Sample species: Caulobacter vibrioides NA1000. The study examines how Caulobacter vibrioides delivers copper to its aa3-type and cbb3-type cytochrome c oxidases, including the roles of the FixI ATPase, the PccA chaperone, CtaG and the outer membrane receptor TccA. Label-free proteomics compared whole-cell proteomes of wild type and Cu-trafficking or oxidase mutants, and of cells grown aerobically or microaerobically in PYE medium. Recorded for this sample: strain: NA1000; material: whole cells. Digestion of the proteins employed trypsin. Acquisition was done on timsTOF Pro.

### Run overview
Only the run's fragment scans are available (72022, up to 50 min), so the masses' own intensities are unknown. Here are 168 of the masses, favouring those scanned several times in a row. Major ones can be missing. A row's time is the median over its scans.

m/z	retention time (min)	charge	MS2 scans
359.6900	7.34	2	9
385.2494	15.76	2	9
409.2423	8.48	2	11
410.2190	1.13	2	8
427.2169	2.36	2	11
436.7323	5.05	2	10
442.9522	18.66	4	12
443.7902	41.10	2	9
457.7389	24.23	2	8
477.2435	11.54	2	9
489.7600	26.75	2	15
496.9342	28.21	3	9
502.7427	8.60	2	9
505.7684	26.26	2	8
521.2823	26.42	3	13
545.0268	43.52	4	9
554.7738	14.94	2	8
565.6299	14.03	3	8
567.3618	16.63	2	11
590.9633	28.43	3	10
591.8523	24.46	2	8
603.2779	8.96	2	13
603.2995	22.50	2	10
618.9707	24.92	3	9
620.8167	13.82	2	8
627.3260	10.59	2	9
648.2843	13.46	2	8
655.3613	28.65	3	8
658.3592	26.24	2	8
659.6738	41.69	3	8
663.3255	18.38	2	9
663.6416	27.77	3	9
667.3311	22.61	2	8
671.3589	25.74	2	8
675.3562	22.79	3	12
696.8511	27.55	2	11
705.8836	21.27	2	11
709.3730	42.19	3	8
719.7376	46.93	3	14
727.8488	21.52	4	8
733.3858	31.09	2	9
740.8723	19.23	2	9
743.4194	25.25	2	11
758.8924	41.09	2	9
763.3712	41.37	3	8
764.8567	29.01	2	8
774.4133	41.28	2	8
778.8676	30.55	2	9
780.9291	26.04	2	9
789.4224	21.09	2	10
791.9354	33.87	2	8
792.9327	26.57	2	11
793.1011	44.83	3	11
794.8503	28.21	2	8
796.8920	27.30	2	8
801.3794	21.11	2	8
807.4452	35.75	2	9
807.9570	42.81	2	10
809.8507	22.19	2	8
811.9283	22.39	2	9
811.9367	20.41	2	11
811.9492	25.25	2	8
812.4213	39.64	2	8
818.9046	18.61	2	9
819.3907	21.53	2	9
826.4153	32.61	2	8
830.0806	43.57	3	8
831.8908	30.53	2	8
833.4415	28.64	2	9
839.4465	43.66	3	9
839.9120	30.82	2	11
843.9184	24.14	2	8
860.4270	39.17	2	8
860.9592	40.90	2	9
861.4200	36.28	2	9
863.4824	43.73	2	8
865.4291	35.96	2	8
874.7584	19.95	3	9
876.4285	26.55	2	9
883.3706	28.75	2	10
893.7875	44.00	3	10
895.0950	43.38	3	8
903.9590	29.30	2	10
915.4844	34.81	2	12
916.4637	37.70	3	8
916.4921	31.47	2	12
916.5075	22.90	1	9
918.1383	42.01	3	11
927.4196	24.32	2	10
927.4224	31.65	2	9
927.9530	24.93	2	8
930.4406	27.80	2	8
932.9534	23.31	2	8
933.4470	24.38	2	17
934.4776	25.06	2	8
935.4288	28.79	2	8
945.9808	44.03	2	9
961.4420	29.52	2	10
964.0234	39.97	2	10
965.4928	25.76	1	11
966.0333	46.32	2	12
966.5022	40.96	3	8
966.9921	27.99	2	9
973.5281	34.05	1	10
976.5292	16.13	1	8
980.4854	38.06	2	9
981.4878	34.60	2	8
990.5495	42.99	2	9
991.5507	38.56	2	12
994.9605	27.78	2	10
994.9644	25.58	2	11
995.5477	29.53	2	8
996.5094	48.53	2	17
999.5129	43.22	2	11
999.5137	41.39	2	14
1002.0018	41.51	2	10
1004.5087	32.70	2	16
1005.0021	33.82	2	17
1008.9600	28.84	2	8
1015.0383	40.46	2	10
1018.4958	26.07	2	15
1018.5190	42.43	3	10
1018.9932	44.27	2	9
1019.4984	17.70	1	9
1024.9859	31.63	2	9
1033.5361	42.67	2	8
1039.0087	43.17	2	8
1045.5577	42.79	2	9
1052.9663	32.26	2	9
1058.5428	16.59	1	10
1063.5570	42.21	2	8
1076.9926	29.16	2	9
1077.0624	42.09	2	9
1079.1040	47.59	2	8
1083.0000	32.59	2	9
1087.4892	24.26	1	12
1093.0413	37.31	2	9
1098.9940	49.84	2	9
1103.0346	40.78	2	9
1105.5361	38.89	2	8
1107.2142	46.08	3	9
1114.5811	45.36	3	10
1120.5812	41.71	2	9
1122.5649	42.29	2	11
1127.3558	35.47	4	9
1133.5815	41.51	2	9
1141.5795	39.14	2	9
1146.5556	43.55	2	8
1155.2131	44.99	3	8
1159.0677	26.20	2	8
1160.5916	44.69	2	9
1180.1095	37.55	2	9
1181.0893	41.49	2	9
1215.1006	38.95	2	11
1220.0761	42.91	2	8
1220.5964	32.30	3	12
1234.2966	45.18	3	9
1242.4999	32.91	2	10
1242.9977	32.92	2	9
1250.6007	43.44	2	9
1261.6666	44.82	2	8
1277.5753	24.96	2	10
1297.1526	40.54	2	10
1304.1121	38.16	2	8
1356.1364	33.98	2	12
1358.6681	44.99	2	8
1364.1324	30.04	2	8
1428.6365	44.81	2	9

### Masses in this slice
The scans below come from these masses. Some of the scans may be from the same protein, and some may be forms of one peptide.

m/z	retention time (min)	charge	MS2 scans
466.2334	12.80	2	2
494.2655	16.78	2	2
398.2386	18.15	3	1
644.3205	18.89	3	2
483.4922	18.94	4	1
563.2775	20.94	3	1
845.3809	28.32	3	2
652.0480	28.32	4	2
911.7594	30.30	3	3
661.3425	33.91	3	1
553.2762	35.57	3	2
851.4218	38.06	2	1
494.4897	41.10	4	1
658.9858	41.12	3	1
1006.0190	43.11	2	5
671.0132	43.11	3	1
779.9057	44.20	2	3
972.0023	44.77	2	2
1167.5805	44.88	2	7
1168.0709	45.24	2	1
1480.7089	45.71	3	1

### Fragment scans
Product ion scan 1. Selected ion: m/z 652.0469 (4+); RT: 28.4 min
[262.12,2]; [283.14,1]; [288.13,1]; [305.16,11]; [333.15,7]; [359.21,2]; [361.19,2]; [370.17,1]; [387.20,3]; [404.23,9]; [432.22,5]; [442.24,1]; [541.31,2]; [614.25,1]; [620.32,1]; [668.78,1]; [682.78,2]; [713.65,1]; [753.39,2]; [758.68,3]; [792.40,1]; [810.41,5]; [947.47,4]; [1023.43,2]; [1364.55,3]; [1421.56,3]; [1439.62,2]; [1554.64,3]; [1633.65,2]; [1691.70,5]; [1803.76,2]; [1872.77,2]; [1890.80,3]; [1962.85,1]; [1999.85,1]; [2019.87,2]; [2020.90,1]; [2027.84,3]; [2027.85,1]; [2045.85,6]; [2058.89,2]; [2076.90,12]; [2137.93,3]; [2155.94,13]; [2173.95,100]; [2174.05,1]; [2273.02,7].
Ions assigned:
  442.24 y4
  541.31 y5 +V
  753.39 y7 +PD
  810.41 y8 +G
  947.47 y9 +H
  1554.64 y14
  1691.70 y15 +H
  1962.85 y18 +ASL
  2019.87 y19 +G
  2076.90 y20 +G
  2173.95 y21 +P
  2273.02 y22 +V
  333.15 b4
  432.22 b5 +V
  792.40 y8-H2O
  2058.89 y20-H2O
  2155.94 y21-H2O
  1439.62 b15-NH3
  305.16 a4
  404.23 a5
  262.12 internal GGF
  283.14 internal PGGA
  361.19 internal GGFV
  370.17 internal PGGAS
Assignment: AGGFVPGGASLHNC(+57.02)MSDHGPDVASHK
Estimated confidence: 90%
Close rivals: none close
Protein: Homogentisate 1,2-dioxygenase (hmgA, B8H072)

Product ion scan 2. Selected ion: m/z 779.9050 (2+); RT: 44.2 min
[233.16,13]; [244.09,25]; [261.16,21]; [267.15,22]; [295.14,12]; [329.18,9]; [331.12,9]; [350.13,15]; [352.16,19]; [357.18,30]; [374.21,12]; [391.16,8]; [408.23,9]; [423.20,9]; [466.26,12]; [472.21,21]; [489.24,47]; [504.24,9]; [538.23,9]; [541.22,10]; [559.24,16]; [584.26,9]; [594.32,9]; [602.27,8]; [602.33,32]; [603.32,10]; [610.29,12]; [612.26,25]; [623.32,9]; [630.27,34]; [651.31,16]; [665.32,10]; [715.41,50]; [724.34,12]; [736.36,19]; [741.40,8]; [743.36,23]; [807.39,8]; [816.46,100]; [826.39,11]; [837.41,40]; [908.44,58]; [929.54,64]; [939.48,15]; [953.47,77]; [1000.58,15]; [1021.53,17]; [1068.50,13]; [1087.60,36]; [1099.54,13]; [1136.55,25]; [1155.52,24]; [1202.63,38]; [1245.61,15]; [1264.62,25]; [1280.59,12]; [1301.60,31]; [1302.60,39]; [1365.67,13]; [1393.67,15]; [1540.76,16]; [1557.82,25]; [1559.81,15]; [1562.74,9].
Ions assigned:
  374.21 y3 +AQR
  489.24 y4 +D
  602.33 y5 +L
  715.41 y6 +L
  816.46 y7 +T
  929.54 y8 +L
  1000.58 y9 +A
  1087.60 y10 +S
  1202.63 y11 +D
  244.09 b3 +DAG
  357.18 b4 +L
  472.21 b5 +D
  559.24 b6 +S
  630.27 b7 +A
  743.36 b8 +L
  541.22 b6-H2O
  612.26 b7-H2O
  826.39 b9-H2O
  939.48 b10-H2O
  329.18 a4
  602.27 a7
Assignment: DAGLDSALTLLDAQR
Estimated confidence: 99%
Close rivals: none close
Protein: Outer membrane efflux protein (CCNA_00849, A0A0H3C7Y7)

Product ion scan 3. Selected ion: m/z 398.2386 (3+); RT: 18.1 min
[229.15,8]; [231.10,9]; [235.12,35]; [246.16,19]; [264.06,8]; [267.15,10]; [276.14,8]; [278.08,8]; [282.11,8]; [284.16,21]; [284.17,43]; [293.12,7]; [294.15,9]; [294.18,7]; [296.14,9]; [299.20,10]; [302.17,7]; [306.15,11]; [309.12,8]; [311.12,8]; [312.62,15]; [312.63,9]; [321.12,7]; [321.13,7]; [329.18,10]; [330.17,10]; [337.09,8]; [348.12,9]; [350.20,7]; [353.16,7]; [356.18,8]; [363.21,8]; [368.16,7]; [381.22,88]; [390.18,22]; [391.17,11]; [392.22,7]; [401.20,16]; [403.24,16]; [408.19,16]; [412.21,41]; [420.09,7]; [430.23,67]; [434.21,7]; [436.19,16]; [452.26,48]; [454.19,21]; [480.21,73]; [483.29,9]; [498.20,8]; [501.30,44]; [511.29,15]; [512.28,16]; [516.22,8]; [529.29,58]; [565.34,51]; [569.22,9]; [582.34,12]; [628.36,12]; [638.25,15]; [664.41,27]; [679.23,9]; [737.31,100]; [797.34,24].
Ions assigned:
  284.17 y2 +HK
  381.22 y3 +P
  452.26 y4 +A
  565.34 y5 +L
  664.41 y6 +V
  430.23 b4
  529.29 b5 +V
  628.36 b6 +V
  363.21 y3-H2O
  284.16 b3-NH3
  412.21 b4-H2O
  511.29 b5-H2O
  306.15 internal APH
  401.20 internal ATEV
Assignment: KATEVVLAPHK
Estimated confidence: 99%
Close rivals: none close
Protein: Homogentisate 1,2-dioxygenase (hmgA, B8H072)

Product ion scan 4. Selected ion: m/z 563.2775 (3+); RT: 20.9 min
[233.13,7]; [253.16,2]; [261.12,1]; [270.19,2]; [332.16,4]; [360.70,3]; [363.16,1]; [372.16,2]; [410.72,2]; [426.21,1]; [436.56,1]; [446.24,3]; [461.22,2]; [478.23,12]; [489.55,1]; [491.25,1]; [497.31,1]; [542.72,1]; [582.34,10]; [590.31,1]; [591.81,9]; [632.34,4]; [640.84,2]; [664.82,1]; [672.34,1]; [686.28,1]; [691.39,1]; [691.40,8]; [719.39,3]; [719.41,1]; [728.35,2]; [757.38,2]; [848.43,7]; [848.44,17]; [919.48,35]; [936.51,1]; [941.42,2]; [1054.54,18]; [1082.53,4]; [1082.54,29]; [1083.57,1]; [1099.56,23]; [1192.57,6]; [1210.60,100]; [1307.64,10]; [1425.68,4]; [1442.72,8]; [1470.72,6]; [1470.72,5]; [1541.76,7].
Ions assigned:
  478.23 y4
  270.19 b2 +LR
  582.34 b6
  719.39 b7 +H
  848.44 b8 +E
  919.48 b9 +A
  1082.54 b10 +Y
  1210.60 b11 +Q
  1307.64 b12 +P
  1470.72 b13 +Y
  1541.76 b14 +A
  363.16 y3-H2O
  253.16 b2-NH3
  1192.57 b11-H2O
  691.40 a7
  1054.54 a10
  1442.72 a13
  233.13 internal PY-CO
  261.12 internal PY
Assignment: LRPSAGHEAYQPYAQ
Estimated confidence: 99%
Close rivals: none close
Protein: Homogentisate 1,2-dioxygenase (hmgA, B8H072)

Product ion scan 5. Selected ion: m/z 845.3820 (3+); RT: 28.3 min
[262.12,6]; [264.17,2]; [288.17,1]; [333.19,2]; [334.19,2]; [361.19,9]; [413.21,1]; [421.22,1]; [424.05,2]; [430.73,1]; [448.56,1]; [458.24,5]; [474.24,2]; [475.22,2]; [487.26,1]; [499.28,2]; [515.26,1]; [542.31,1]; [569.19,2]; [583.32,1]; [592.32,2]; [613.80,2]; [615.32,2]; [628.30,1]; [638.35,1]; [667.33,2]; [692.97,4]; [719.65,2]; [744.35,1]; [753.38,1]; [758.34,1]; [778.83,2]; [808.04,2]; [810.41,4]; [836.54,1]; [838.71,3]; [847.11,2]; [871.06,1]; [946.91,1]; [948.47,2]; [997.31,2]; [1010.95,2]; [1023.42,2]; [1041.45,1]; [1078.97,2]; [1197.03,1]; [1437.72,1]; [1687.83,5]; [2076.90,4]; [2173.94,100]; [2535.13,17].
Relative to scan 1, this peptide measures about 71.03 Da lighter. Shared peaks include scan 1's y7, y8, y20 and y21. Shifted by that mass: scan 1's b4 to 262.12 (b3 here), b5 to 361.19 (b4 here).
Ions assigned:
  753.38 y7
  810.41 y8 +G
  474.24 y9^2+ +H
  2076.90 y20
  2173.94 y21 +P
  758.34 y22^3+ +V
  262.12 b3 +GGF
  361.19 b4 +V
  458.24 b5 +P
  515.26 b6 +G
  487.26 a6
Assignment: GGFVPGGASLHNC(+57.02)MSDHGPDVASHK
Estimated confidence: 90%
Close rivals: none close
Protein: Homogentisate 1,2-dioxygenase (hmgA, B8H072)

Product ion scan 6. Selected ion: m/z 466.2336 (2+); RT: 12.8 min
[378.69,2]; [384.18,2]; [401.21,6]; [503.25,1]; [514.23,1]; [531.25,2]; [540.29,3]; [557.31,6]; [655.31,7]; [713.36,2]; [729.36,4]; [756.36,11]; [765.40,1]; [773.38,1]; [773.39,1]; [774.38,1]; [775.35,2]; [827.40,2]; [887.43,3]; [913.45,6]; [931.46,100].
Ions assigned:
  401.21 y3 +EPR
  773.39 y6 +ERS
  531.25 b5
  384.18 y3-NH3
  756.36 y6-NH3
  378.69 y6-NH3^2+
  827.40 y7-NH3
  514.23 b5-NH3
  931.46 precursor
Assignment: SAERSEPR
Estimated confidence: 75%
Close rivals: SAESREPR (15%)
Protein: Uncharacterized protein (CC_0825, Q9A9Y6), if the peptide is right

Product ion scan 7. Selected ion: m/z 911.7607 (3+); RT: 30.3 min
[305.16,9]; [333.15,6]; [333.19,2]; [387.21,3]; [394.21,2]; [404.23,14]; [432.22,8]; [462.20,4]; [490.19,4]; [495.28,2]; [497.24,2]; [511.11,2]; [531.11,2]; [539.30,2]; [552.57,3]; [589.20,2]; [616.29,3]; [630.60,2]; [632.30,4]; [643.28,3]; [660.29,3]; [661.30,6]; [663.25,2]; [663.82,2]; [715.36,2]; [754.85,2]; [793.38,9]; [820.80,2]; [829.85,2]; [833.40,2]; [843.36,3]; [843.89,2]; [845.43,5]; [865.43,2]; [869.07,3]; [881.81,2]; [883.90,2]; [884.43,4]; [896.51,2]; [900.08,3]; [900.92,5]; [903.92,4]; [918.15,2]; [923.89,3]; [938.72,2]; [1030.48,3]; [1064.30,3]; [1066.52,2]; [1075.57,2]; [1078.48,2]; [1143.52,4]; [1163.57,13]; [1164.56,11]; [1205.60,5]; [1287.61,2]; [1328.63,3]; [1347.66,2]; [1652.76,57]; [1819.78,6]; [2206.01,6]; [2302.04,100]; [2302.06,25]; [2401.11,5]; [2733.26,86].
Compared with scan 1, the neutral mass is about 128.10 Da heavier. The peaks in common include that scan's b4 and b5. Shifted by that mass: that scan's y9 to 1075.57 (y10 here), y15 to 1819.78 (y16 here), y21 to 2302.04 (y22 here), y22 to 2401.11 (y23 here).
Ions assigned:
  1075.57 y10
  1819.78 y16
  2302.04 y22
  2401.11 y23 +V
  869.07 y25^3+ +GF
  333.15 b4
  432.22 b5 +V
  829.85 b17^2+
  305.16 a4
  404.23 a5
  2733.26 precursor
Assignment: AGGFVPGGASLHNC(+57.02)MSDHGPDVASHKK
Estimated confidence: 60%
Close rivals: none close
Protein: Homogentisate 1,2-dioxygenase (hmgA, B8H072), if the peptide is right

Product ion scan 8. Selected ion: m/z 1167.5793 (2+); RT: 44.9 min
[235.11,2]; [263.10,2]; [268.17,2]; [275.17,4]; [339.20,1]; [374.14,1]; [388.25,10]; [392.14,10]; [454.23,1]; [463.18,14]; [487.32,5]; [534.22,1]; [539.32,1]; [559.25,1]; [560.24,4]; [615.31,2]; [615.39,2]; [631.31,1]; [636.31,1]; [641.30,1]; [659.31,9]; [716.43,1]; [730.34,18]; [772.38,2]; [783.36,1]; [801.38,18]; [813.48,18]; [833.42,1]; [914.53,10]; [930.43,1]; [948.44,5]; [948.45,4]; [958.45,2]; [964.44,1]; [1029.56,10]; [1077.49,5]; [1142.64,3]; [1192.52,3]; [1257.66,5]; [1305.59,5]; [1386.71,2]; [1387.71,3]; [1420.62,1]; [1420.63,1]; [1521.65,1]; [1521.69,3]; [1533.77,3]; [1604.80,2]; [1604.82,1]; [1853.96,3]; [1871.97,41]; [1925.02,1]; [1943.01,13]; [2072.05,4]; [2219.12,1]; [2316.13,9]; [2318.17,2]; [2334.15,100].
Ions assigned:
  275.17 y2 +QK
  388.25 y3 +I
  487.32 y4 +V
  615.39 y5 +Q
  716.43 y6 +T
  813.48 y7 +P
  914.53 y8 +T
  1029.56 y9 +D
  1142.64 y10 +I
  1257.66 y11 +D
  1386.71 y12 +E
  1533.77 y13 +F
  1604.82 y14 +A
  1871.97 y17 +PVA
  1943.01 y18 +A
  2072.05 y19 +E
  2219.12 y20 +F
  263.10 b2 +DF
  392.14 b3 +E
  463.18 b4 +A
  560.24 b5 +P
  659.31 b6 +V
  730.34 b7 +A
  801.38 b8 +A
  948.45 b9 +F
  1077.49 b10 +E
  1192.52 b11 +D
  1305.59 b12 +I
  1420.62 b13 +D
  1521.69 b14 +T
  1853.96 y17-H2O
  1925.02 y18-H2O
  374.14 b3-H2O
  641.30 b6-H2O
  783.36 b8-H2O
  930.43 b9-H2O
  235.11 a2
  631.31 a6
  2334.15 precursor
  268.17 internal APV
  339.20 internal APVA
  539.32 internal PTQVI
  615.31 internal PVAAFE
  1387.71 y12 isotope
Assignment: DFEAPVAAFEDIDTPTQVIQK
Estimated confidence: 99%
Close rivals: none close
Protein: Homogentisate 1,2-dioxygenase (hmgA, B8H072)

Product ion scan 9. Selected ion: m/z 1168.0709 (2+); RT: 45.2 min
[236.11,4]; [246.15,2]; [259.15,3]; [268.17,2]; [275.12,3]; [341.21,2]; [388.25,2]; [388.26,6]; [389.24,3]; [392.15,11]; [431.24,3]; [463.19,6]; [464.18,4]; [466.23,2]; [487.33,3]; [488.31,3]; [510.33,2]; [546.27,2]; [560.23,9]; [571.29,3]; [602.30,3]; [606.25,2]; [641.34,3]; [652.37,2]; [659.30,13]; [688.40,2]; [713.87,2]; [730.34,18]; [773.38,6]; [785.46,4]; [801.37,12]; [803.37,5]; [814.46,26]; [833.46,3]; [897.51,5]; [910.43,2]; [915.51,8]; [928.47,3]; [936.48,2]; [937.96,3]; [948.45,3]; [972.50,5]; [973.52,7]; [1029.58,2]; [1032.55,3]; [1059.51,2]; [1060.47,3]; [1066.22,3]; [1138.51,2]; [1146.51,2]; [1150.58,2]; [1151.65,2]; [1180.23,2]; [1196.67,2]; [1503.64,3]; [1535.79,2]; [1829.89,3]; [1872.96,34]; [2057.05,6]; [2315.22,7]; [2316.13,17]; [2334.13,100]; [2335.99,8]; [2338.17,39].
Ions assigned:
  388.26 y3 +IQK
  487.33 y4 +V
  814.46 y7 +PTQ(+0.98)
  915.51 y8 +T
  1872.96 y17
  972.50 y18^2+ +A
  392.15 b3 +DFE
  463.19 b4 +A
  560.23 b5 +P
  659.30 b6 +V
  730.34 b7 +A
  801.37 b8 +A
  948.45 b9 +F
  897.51 y8-H2O
  928.47 y17-NH3^2+
  773.38 a8
  268.17 internal APV
Assignment: DFEAPVAAFEDIDTPTQ(+0.98)VIQK
Estimated confidence: 50%
Close rivals: DFEAPVAAFEDIDTPTQVIQ(+0.98)K (10%)
Protein: Homogentisate 1,2-dioxygenase (hmgA, B8H072), if the peptide is right

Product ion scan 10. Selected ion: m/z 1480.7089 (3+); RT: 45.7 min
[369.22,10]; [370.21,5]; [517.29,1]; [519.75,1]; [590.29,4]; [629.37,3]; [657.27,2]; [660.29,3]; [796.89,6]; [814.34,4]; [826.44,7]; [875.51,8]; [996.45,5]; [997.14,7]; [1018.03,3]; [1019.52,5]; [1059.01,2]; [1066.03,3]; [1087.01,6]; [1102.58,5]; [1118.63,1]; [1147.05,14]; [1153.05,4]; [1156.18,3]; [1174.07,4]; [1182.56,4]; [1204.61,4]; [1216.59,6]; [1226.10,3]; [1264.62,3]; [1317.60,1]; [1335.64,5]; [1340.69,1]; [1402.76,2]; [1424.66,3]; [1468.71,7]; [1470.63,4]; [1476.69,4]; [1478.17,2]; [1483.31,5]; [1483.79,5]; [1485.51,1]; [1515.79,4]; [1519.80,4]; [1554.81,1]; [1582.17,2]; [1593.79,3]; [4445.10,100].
Ions assigned:
  369.22 y3 +PPR
  629.37 y5 +IF
  875.51 y7 +FV
  1264.62 y10 +NC(+57.02)D
  1335.64 y11 +A
  1468.71 y27^2+
  590.29 b5
  1476.69 y13-NH3
  1216.59 b22-H2O^2+
Assignment: FNTINTVSYDHPDPSIFTVLTSPSDTPGTANC(+57.02)DFVIFPPR
Estimated confidence: 60%
Close rivals: none close
Protein: Homogentisate 1,2-dioxygenase (hmgA, B8H072), if the peptide is right

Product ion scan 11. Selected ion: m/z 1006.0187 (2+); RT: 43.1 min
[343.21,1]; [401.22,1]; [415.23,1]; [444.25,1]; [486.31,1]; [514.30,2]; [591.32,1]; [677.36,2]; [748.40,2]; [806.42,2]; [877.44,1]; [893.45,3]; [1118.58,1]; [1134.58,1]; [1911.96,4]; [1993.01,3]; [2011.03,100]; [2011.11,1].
Ions assigned:
  343.21 y3 +APR
  444.25 y4 +T
  591.32 y5 +F
  806.42 y8 +GSA
  893.45 y9 +S
  1134.58 y11 +QL
  1911.96 y18
  401.22 b4
  514.30 b5 +L
  677.36 b6 +Y
  748.40 b7 +A
  877.44 b8 +E
  1118.58 b10 +QL
  486.31 a5
  2011.03 precursor
Assignment: VPFGLYAEQLSGSAFTAPR
Estimated confidence: 99%
Close rivals: none close
Protein: Homogentisate 1,2-dioxygenase (hmgA, B8H072)

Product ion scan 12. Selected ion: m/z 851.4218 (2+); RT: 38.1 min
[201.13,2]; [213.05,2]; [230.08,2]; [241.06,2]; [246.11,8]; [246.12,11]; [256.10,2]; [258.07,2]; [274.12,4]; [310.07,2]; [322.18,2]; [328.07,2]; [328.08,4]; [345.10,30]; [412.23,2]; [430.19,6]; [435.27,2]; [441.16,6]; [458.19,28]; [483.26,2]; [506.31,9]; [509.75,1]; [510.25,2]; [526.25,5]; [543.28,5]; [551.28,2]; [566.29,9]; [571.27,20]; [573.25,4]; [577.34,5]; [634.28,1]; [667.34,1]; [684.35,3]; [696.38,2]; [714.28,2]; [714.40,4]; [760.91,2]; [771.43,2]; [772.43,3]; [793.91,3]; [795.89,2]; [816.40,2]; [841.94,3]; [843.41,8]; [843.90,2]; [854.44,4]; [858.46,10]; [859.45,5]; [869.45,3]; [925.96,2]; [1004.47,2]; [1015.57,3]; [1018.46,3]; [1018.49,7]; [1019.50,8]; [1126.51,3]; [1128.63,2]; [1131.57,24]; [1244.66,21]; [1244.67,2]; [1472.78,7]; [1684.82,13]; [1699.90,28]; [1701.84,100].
Ions assigned:
  322.18 y2 +FR
  435.27 y3 +L
  506.31 y4 +A
  577.34 y5 +A
  714.40 y6 +H
  771.43 y7 +G
  858.46 y8 +S
  1018.49 y9 +C(+57.02)
  509.75 y9^2+
  1131.57 y10 +L
  566.29 y10^2+
  1244.66 y11 +I
  1472.78 y13 +DL
  793.91 y14^2+ +N
  230.08 b2 +DN
  345.10 b3 +D
  458.19 b4 +L
  571.27 b5 +I
  684.35 b6 +L
  634.28 b12^2+
  213.05 b2-NH3
  328.08 b3-NH3
  441.16 b4-NH3
  667.34 b6-NH3
  430.19 a4
  1701.84 precursor
  1019.50 y9 isotope
Assignment: DNDLILC(+57.02)SGHAALFR
Estimated confidence: 99%
Close rivals: none close
Protein: Rieske (2Fe-2S) domain protein (CCNA_00066, A0A0H3C2M9)

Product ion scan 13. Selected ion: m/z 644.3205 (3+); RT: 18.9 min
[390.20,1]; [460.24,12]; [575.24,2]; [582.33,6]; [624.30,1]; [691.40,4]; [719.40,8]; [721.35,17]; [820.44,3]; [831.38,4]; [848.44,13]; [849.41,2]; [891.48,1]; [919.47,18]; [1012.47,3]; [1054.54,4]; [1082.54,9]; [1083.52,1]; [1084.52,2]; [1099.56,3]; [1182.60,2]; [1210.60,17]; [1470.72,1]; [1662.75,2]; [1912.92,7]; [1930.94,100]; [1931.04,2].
Against scan 4, this peptide measures about 243.13 Da heavier. The peaks in common include that scan's b6, b7, b8, b9, b10, b11 and b13. Moved by the same mass: scan 4's y4 to 721.35 (y6 here).
Ions assigned:
  390.20 y3 +QDK
  624.30 y5 +YA
  721.35 y6 +P
  849.41 y7 +Q
  1012.47 y8 +Y
  1083.52 y9 +A
  831.38 y15^2+
  582.33 b6
  719.40 b7 +H
  848.44 b8 +E
  919.47 b9 +A
  460.24 b9^2+
  1082.54 b10 +Y
  1210.60 b11 +Q
  1470.72 b13 +PY
  691.40 a7
  820.44 a8
  891.48 a9
  1054.54 a10
  1182.60 a11
  1930.94 precursor
  575.24 internal PYAQD
Assignment: LRPSAGHEAYQPYAQDK
Estimated confidence: 99%
Close rivals: none close
Protein: Homogentisate 1,2-dioxygenase (hmgA, B8H072)

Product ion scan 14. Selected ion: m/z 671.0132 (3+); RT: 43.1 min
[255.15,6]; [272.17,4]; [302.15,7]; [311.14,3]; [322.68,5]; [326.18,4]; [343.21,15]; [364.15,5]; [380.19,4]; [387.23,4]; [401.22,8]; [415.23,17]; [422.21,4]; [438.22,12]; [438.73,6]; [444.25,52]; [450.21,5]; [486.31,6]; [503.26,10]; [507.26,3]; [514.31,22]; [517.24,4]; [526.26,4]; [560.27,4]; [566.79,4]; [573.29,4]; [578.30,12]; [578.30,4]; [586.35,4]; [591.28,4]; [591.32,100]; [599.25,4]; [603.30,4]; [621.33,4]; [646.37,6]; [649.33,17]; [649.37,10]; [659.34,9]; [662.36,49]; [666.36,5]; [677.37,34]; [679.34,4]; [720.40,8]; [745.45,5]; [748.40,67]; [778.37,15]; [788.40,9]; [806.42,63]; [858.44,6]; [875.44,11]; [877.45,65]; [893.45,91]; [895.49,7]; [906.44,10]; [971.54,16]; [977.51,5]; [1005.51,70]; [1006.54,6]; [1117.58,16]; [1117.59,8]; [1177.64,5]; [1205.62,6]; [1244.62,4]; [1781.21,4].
Same neutral mass as scan 11, at another charge and at about the same time. Shared peaks include scan 11's b6, b7, b8, y3, y4, y5, y8 and y9.
Ions assigned:
  272.17 y2 +PR
  343.21 y3 +A
  444.25 y4 +T
  591.32 y5 +F
  662.36 y6 +A
  806.42 y8 +GS
  893.45 y9 +S
  1006.54 y10 +L
  401.22 b4
  514.31 b5 +L
  677.37 b6 +Y
  748.40 b7 +A
  877.45 b8 +E
  1005.51 b9 +Q
  1205.62 b11 +LS
  255.15 y2-NH3
  322.68 y6-H2O^2+
  788.40 y8-H2O
  875.44 y9-H2O
  438.22 y9-H2O^2+
  1117.58 y11-NH3
  326.18 b3-H2O
  1244.62 b12-H2O
  486.31 a5
  649.37 a6
  977.51 a9
  302.15 internal PFG
  415.23 internal PFGL
  578.30 internal PFGLY
  649.33 internal PFGLYA
Assignment: VPFGLYAEQLSGSAFTAPR
Estimated confidence: 99%
Close rivals: none close
Protein: Homogentisate 1,2-dioxygenase (hmgA, B8H072)

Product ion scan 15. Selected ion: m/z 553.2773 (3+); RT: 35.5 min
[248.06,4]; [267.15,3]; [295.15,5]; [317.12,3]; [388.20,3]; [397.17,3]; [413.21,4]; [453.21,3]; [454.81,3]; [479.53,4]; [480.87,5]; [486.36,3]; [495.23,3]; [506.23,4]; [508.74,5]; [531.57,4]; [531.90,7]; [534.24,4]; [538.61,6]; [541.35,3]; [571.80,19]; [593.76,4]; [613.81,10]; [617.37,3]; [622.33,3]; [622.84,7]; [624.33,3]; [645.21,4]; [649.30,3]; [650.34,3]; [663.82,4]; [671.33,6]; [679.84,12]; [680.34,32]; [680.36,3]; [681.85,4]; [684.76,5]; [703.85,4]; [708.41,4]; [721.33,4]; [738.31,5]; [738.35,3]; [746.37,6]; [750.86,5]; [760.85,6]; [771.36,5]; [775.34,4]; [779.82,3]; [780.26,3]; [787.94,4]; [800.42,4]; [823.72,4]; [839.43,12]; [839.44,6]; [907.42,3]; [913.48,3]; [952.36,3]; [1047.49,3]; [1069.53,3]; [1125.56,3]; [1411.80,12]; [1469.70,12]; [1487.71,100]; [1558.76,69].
Ions assigned:
  839.43 y6
  571.80 y8^2+ +FR
  622.33 y9^2+ +T
  679.84 y10^2+ +D
  1487.71 y11 +E
  1558.76 y12 +A
  295.15 y2-NH3
  613.81 y9-NH3^2+
  671.33 y10-NH3^2+
  1469.70 y11-H2O
  397.17 b4-H2O
Assignment: VAEDTFRPPWFHR
Estimated confidence: 99%
Close rivals: none close
Protein: Homogentisate 1,2-dioxygenase (hmgA, B8H072)

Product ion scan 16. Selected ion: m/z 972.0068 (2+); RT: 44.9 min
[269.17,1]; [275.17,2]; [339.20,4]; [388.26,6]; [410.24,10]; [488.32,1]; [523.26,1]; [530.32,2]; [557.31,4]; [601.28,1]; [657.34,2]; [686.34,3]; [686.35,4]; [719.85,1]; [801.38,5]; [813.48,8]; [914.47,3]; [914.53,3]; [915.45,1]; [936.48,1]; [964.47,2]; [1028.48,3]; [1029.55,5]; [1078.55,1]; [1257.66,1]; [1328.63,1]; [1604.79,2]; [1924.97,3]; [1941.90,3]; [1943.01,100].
Against scan 8, the neutral mass is about 391.14 Da lighter. Shared peaks include scan 8's y2, y3, y7, y8, y9, y11 and y14. Shifted by that mass: that scan's b7 to 339.20 (b4 here), b8 to 410.24 (b5 here), b9 to 557.31 (b6 here), b10 to 686.35 (b7 here), b11 to 801.38 (b8 here).
Ions assigned:
  275.17 y2 +QK
  388.26 y3 +I
  813.48 y7
  914.53 y8 +T
  1029.55 y9 +D
  1257.66 y11 +DI
  1604.79 y14 +AFE
  936.48 y17^2+ +PVA
  339.20 b4
  410.24 b5 +A
  557.31 b6 +F
  686.35 b7 +E
  801.38 b8 +D
  914.47 b9 +I
  1328.63 b13
  1943.01 precursor
Assignment: APVAAFEDIDTPTQVIQK
Estimated confidence: 99%
Close rivals: none close
Protein: Homogentisate 1,2-dioxygenase (hmgA, B8H072)

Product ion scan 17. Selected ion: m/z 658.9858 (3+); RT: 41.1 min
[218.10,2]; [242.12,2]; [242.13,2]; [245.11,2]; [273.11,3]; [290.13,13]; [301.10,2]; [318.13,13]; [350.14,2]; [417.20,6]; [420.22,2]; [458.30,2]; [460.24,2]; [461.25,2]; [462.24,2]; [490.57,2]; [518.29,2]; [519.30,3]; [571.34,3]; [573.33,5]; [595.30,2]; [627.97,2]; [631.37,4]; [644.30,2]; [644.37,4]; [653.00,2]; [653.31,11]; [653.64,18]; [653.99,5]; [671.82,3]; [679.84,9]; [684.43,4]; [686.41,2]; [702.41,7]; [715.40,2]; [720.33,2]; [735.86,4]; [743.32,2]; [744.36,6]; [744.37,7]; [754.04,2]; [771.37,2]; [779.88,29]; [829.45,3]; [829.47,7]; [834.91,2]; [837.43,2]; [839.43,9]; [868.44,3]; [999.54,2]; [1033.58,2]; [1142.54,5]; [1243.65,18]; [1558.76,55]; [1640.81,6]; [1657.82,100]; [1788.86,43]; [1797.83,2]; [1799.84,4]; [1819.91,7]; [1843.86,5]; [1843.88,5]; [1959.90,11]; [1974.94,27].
Relative to scan 15, this peptide measures about 317.13 Da heavier. Shared peaks include scan 15's y6, y10^2+ and y12.
Ions assigned:
  839.43 y6
  420.22 y6^2+
  1243.65 y9 +TFR
  679.84 y10^2+ +D
  744.36 y11^2+ +E
  1558.76 y12 +A
  779.88 y12^2+
  1657.82 y13 +V
  1788.86 y14 +M
  318.13 b2 +WM
  417.20 b3 +V
  771.37 y12-NH3^2+
  1640.81 y13-NH3
  290.13 a2
  653.31 precursor-NH3^3+
  1974.94 precursor
  653.64 precursor-NH3^3+ isotope
Assignment: WMVAEDTFRPPWFHR
Estimated confidence: 99%
Close rivals: none close
Protein: Homogentisate 1,2-dioxygenase (hmgA, B8H072)
Likely interfering peptide: TKELVIYQGLNAALLDGR [z=3] - b5 571.34, y5 573.33, y6 644.37, b6 684.43, y7 715.40, y8 829.45

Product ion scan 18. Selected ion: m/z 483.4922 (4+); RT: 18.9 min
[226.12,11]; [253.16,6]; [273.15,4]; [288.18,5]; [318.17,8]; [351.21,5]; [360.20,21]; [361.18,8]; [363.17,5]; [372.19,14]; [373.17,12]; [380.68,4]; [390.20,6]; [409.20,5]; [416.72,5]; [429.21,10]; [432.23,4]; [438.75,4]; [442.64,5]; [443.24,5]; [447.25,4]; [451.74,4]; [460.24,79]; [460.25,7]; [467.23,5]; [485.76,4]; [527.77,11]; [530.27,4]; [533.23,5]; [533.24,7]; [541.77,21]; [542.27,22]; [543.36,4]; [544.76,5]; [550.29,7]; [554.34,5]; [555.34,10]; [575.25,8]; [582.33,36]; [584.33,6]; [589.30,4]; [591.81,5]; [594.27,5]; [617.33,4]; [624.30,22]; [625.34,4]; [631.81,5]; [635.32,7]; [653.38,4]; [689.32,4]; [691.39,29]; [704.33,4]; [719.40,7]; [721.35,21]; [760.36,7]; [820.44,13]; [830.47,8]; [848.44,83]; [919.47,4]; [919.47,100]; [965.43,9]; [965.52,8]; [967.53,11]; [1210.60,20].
The same neutral mass as scan 13, in a different charge state and at about the same time. Recurring here: that scan's b7, b8, b9, b9^2+, b11, y3, y5 and y6.
Ions assigned:
  390.20 y3 +QDK
  624.30 y5 +YA
  721.35 y6 +P
  361.18 y6^2+
  582.33 b6
  719.40 b7 +H
  360.20 b7^2+
  848.44 b8 +E
  919.47 b9 +A
  460.24 b9^2+
  541.77 b10^2+ +Y
  1210.60 b11 +Q
  372.19 y3-H2O
  373.17 y3-NH3
  704.33 y6-NH3
  533.24 y9-H2O^2+
  253.16 b2-NH3
  554.34 a6
  691.39 a7
  820.44 a8
  226.12 internal QP
  363.17 internal AYQ
  575.25 internal PYAQD
  542.27 b10^2+ isotope
Assignment: LRPSAGHEAYQPYAQDK
Estimated confidence: 99%
Close rivals: none close
Protein: Homogentisate 1,2-dioxygenase (hmgA, B8H072)

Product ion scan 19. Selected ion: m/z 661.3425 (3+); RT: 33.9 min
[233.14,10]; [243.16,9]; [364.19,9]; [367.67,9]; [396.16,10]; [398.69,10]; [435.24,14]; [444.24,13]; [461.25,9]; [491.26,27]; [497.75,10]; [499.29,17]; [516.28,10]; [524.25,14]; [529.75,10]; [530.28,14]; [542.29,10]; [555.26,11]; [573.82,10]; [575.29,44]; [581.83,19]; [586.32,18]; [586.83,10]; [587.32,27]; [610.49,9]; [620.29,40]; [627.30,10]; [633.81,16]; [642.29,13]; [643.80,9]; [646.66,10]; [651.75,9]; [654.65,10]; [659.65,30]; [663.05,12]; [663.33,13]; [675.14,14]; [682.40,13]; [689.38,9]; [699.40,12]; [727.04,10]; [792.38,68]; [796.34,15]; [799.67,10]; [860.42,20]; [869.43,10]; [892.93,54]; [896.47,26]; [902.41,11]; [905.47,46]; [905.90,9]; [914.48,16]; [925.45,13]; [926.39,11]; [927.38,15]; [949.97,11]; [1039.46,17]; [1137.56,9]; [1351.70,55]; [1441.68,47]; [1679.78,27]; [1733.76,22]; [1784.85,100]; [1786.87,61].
Ions assigned:
  491.26 y4
  620.29 y5 +E
  792.38 y7 +AT
  905.47 y8 +L
  444.24 b4
  586.32 b6 +AA
  699.40 b7 +L
  914.48 b9 +QS
  1137.56 y10-H2O
  633.81 y11-NH3^2+
  896.47 b9-H2O
  530.28 b10-H2O^2+
  586.83 b11-H2O^2+
  587.32 b11-NH3^2+
Assignment: SLKDAALQSYLATEQTSR
Estimated confidence: 90%
Close rivals: none close
Protein: Outer membrane efflux protein (CCNA_00849, A0A0H3C7Y7)

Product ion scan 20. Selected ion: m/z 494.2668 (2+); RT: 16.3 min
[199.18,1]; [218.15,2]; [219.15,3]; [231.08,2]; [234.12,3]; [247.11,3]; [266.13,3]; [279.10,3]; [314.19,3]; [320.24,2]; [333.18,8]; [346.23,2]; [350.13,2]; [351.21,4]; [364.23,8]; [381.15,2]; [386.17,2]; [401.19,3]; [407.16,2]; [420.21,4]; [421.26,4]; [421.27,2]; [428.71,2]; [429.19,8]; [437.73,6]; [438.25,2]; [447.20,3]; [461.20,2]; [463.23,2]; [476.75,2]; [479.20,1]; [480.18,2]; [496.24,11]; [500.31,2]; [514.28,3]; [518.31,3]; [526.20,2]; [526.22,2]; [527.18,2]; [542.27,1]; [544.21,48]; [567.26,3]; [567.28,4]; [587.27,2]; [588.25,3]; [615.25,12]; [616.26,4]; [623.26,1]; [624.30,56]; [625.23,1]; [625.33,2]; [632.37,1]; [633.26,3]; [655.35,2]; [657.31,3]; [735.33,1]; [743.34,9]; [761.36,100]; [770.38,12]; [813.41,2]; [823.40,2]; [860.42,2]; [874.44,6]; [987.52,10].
Ions assigned:
  218.15 y2 +AK
  333.18 y3 +D
  496.24 y4 +Y
  567.28 y5 +A
  624.30 y6 +G
  761.36 y7 +H
  874.44 y8 +I
  437.73 y8^2+
  364.23 b3 +LIH
  421.26 b4 +G
  655.35 b6 +AY
  770.38 b7 +D
  743.34 y7-H2O
  428.71 y8-H2O^2+
  346.23 b3-H2O
  823.40 b8-H2O
  199.18 a2
  987.52 precursor
  279.10 internal YD
  429.19 internal HGAY
Assignment: LIHGAYDAK
Estimated confidence: 99%
Close rivals: none close
Protein: Homogentisate 1,2-dioxygenase (hmgA, B8H072)

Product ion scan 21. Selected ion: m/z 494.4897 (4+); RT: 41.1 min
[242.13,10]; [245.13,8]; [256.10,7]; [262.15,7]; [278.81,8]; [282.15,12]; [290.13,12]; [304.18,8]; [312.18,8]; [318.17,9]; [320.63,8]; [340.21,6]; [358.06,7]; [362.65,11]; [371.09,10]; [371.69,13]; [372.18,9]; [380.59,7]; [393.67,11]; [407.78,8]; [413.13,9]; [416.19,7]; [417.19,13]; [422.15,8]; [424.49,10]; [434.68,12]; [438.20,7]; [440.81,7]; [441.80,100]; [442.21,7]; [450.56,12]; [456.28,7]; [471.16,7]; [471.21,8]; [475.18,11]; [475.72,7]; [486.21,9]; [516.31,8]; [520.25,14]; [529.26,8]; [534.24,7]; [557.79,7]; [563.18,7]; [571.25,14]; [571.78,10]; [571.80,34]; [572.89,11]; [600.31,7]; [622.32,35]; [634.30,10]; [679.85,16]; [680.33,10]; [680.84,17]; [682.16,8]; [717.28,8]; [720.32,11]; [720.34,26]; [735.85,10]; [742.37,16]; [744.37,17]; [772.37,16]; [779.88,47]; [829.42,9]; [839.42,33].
Same neutral mass as scan 17, at another charge and at about the same time. Shared peaks include scan 17's b3, y6, y10^2+, y11^2+ and y12^2+.
Ions assigned:
  312.18 y2 +HR
  742.37 y5 +PWF
  371.69 y5^2+
  839.42 y6 +P
  571.80 y8^2+ +FR
  622.32 y9^2+ +T
  679.85 y10^2+ +D
  744.37 y11^2+ +E
  779.88 y12^2+ +A
  520.25 y12^3+
  829.42 y13^2+ +V
  417.19 b3 +WMV
  442.21 y3-NH3
  735.85 y11-NH3^2+
  290.13 a2
Assignment: WMVAEDTFRPPWFHR
Estimated confidence: 99%
Close rivals: none close
Protein: Homogentisate 1,2-dioxygenase (hmgA, B8H072)

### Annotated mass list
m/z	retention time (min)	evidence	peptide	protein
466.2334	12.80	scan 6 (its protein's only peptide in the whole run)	SAERSEPR (uncertain)	Uncharacterized protein (Q9A9Y6), if the peptide is right (rests on one peptide)
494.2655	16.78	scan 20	LIHGAYDAK	hmgA
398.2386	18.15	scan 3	KATEVVLAPHK	hmgA
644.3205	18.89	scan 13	LRPSAGHEAYQPYAQDK	hmgA
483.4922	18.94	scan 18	LRPSAGHEAYQPYAQDK	hmgA
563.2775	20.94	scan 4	LRPSAGHEAYQPYAQ	hmgA
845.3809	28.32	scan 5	GGFVPGGASLHNC(+57.02)MSDHGPDVASHK	hmgA
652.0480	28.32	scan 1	AGGFVPGGASLHNC(+57.02)MSDHGPDVASHK	hmgA
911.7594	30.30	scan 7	AGGFVPGGASLHNC(+57.02)MSDHGPDVASHKK (uncertain)	hmgA, if the peptide is right
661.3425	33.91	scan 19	SLKDAALQSYLATEQTSR	Outer membrane efflux protein (A0A0H3C7Y7)
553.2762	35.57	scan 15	VAEDTFRPPWFHR	hmgA
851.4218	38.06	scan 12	DNDLILC(+57.02)SGHAALFR	Rieske (2Fe-2S) domain protein (A0A0H3C2M9)
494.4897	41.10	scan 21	WMVAEDTFRPPWFHR	hmgA
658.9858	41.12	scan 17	WMVAEDTFRPPWFHR	hmgA
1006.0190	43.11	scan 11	VPFGLYAEQLSGSAFTAPR	hmgA
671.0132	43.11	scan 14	VPFGLYAEQLSGSAFTAPR	hmgA
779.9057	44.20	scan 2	DAGLDSALTLLDAQR	Outer membrane efflux protein (A0A0H3C7Y7)
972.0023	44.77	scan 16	APVAAFEDIDTPTQVIQK	hmgA
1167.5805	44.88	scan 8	DFEAPVAAFEDIDTPTQVIQK	hmgA
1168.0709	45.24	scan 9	DFEAPVAAFEDIDTPTQ(+0.98)VIQK (only a guess)	hmgA, if the peptide is right
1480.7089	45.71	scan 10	FNTINTVSYDHPDPSIFTVLTSPSDTPGTANC(+57.02)DFVIFPPR (uncertain)	hmgA, if the peptide is right

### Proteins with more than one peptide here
- Scans 1, 3, 4, 5, 8, 11, 13, 14, 15, 16, 17, 18, 20 and 21: 11 peptides of Homogentisate 1,2-dioxygenase (hmgA, B8H072). These scans cover residues 32-50, 61-77, 219-239, 313-327 and 336-381 of its 425 residues. Scans 7, 9 and 10 may belong here too.
- Scans 2 and 19: 2 peptides of Outer membrane efflux protein (CCNA_00849, A0A0H3C7Y7). These scans cover residues 147-164 and 419-433 of its 467 residues.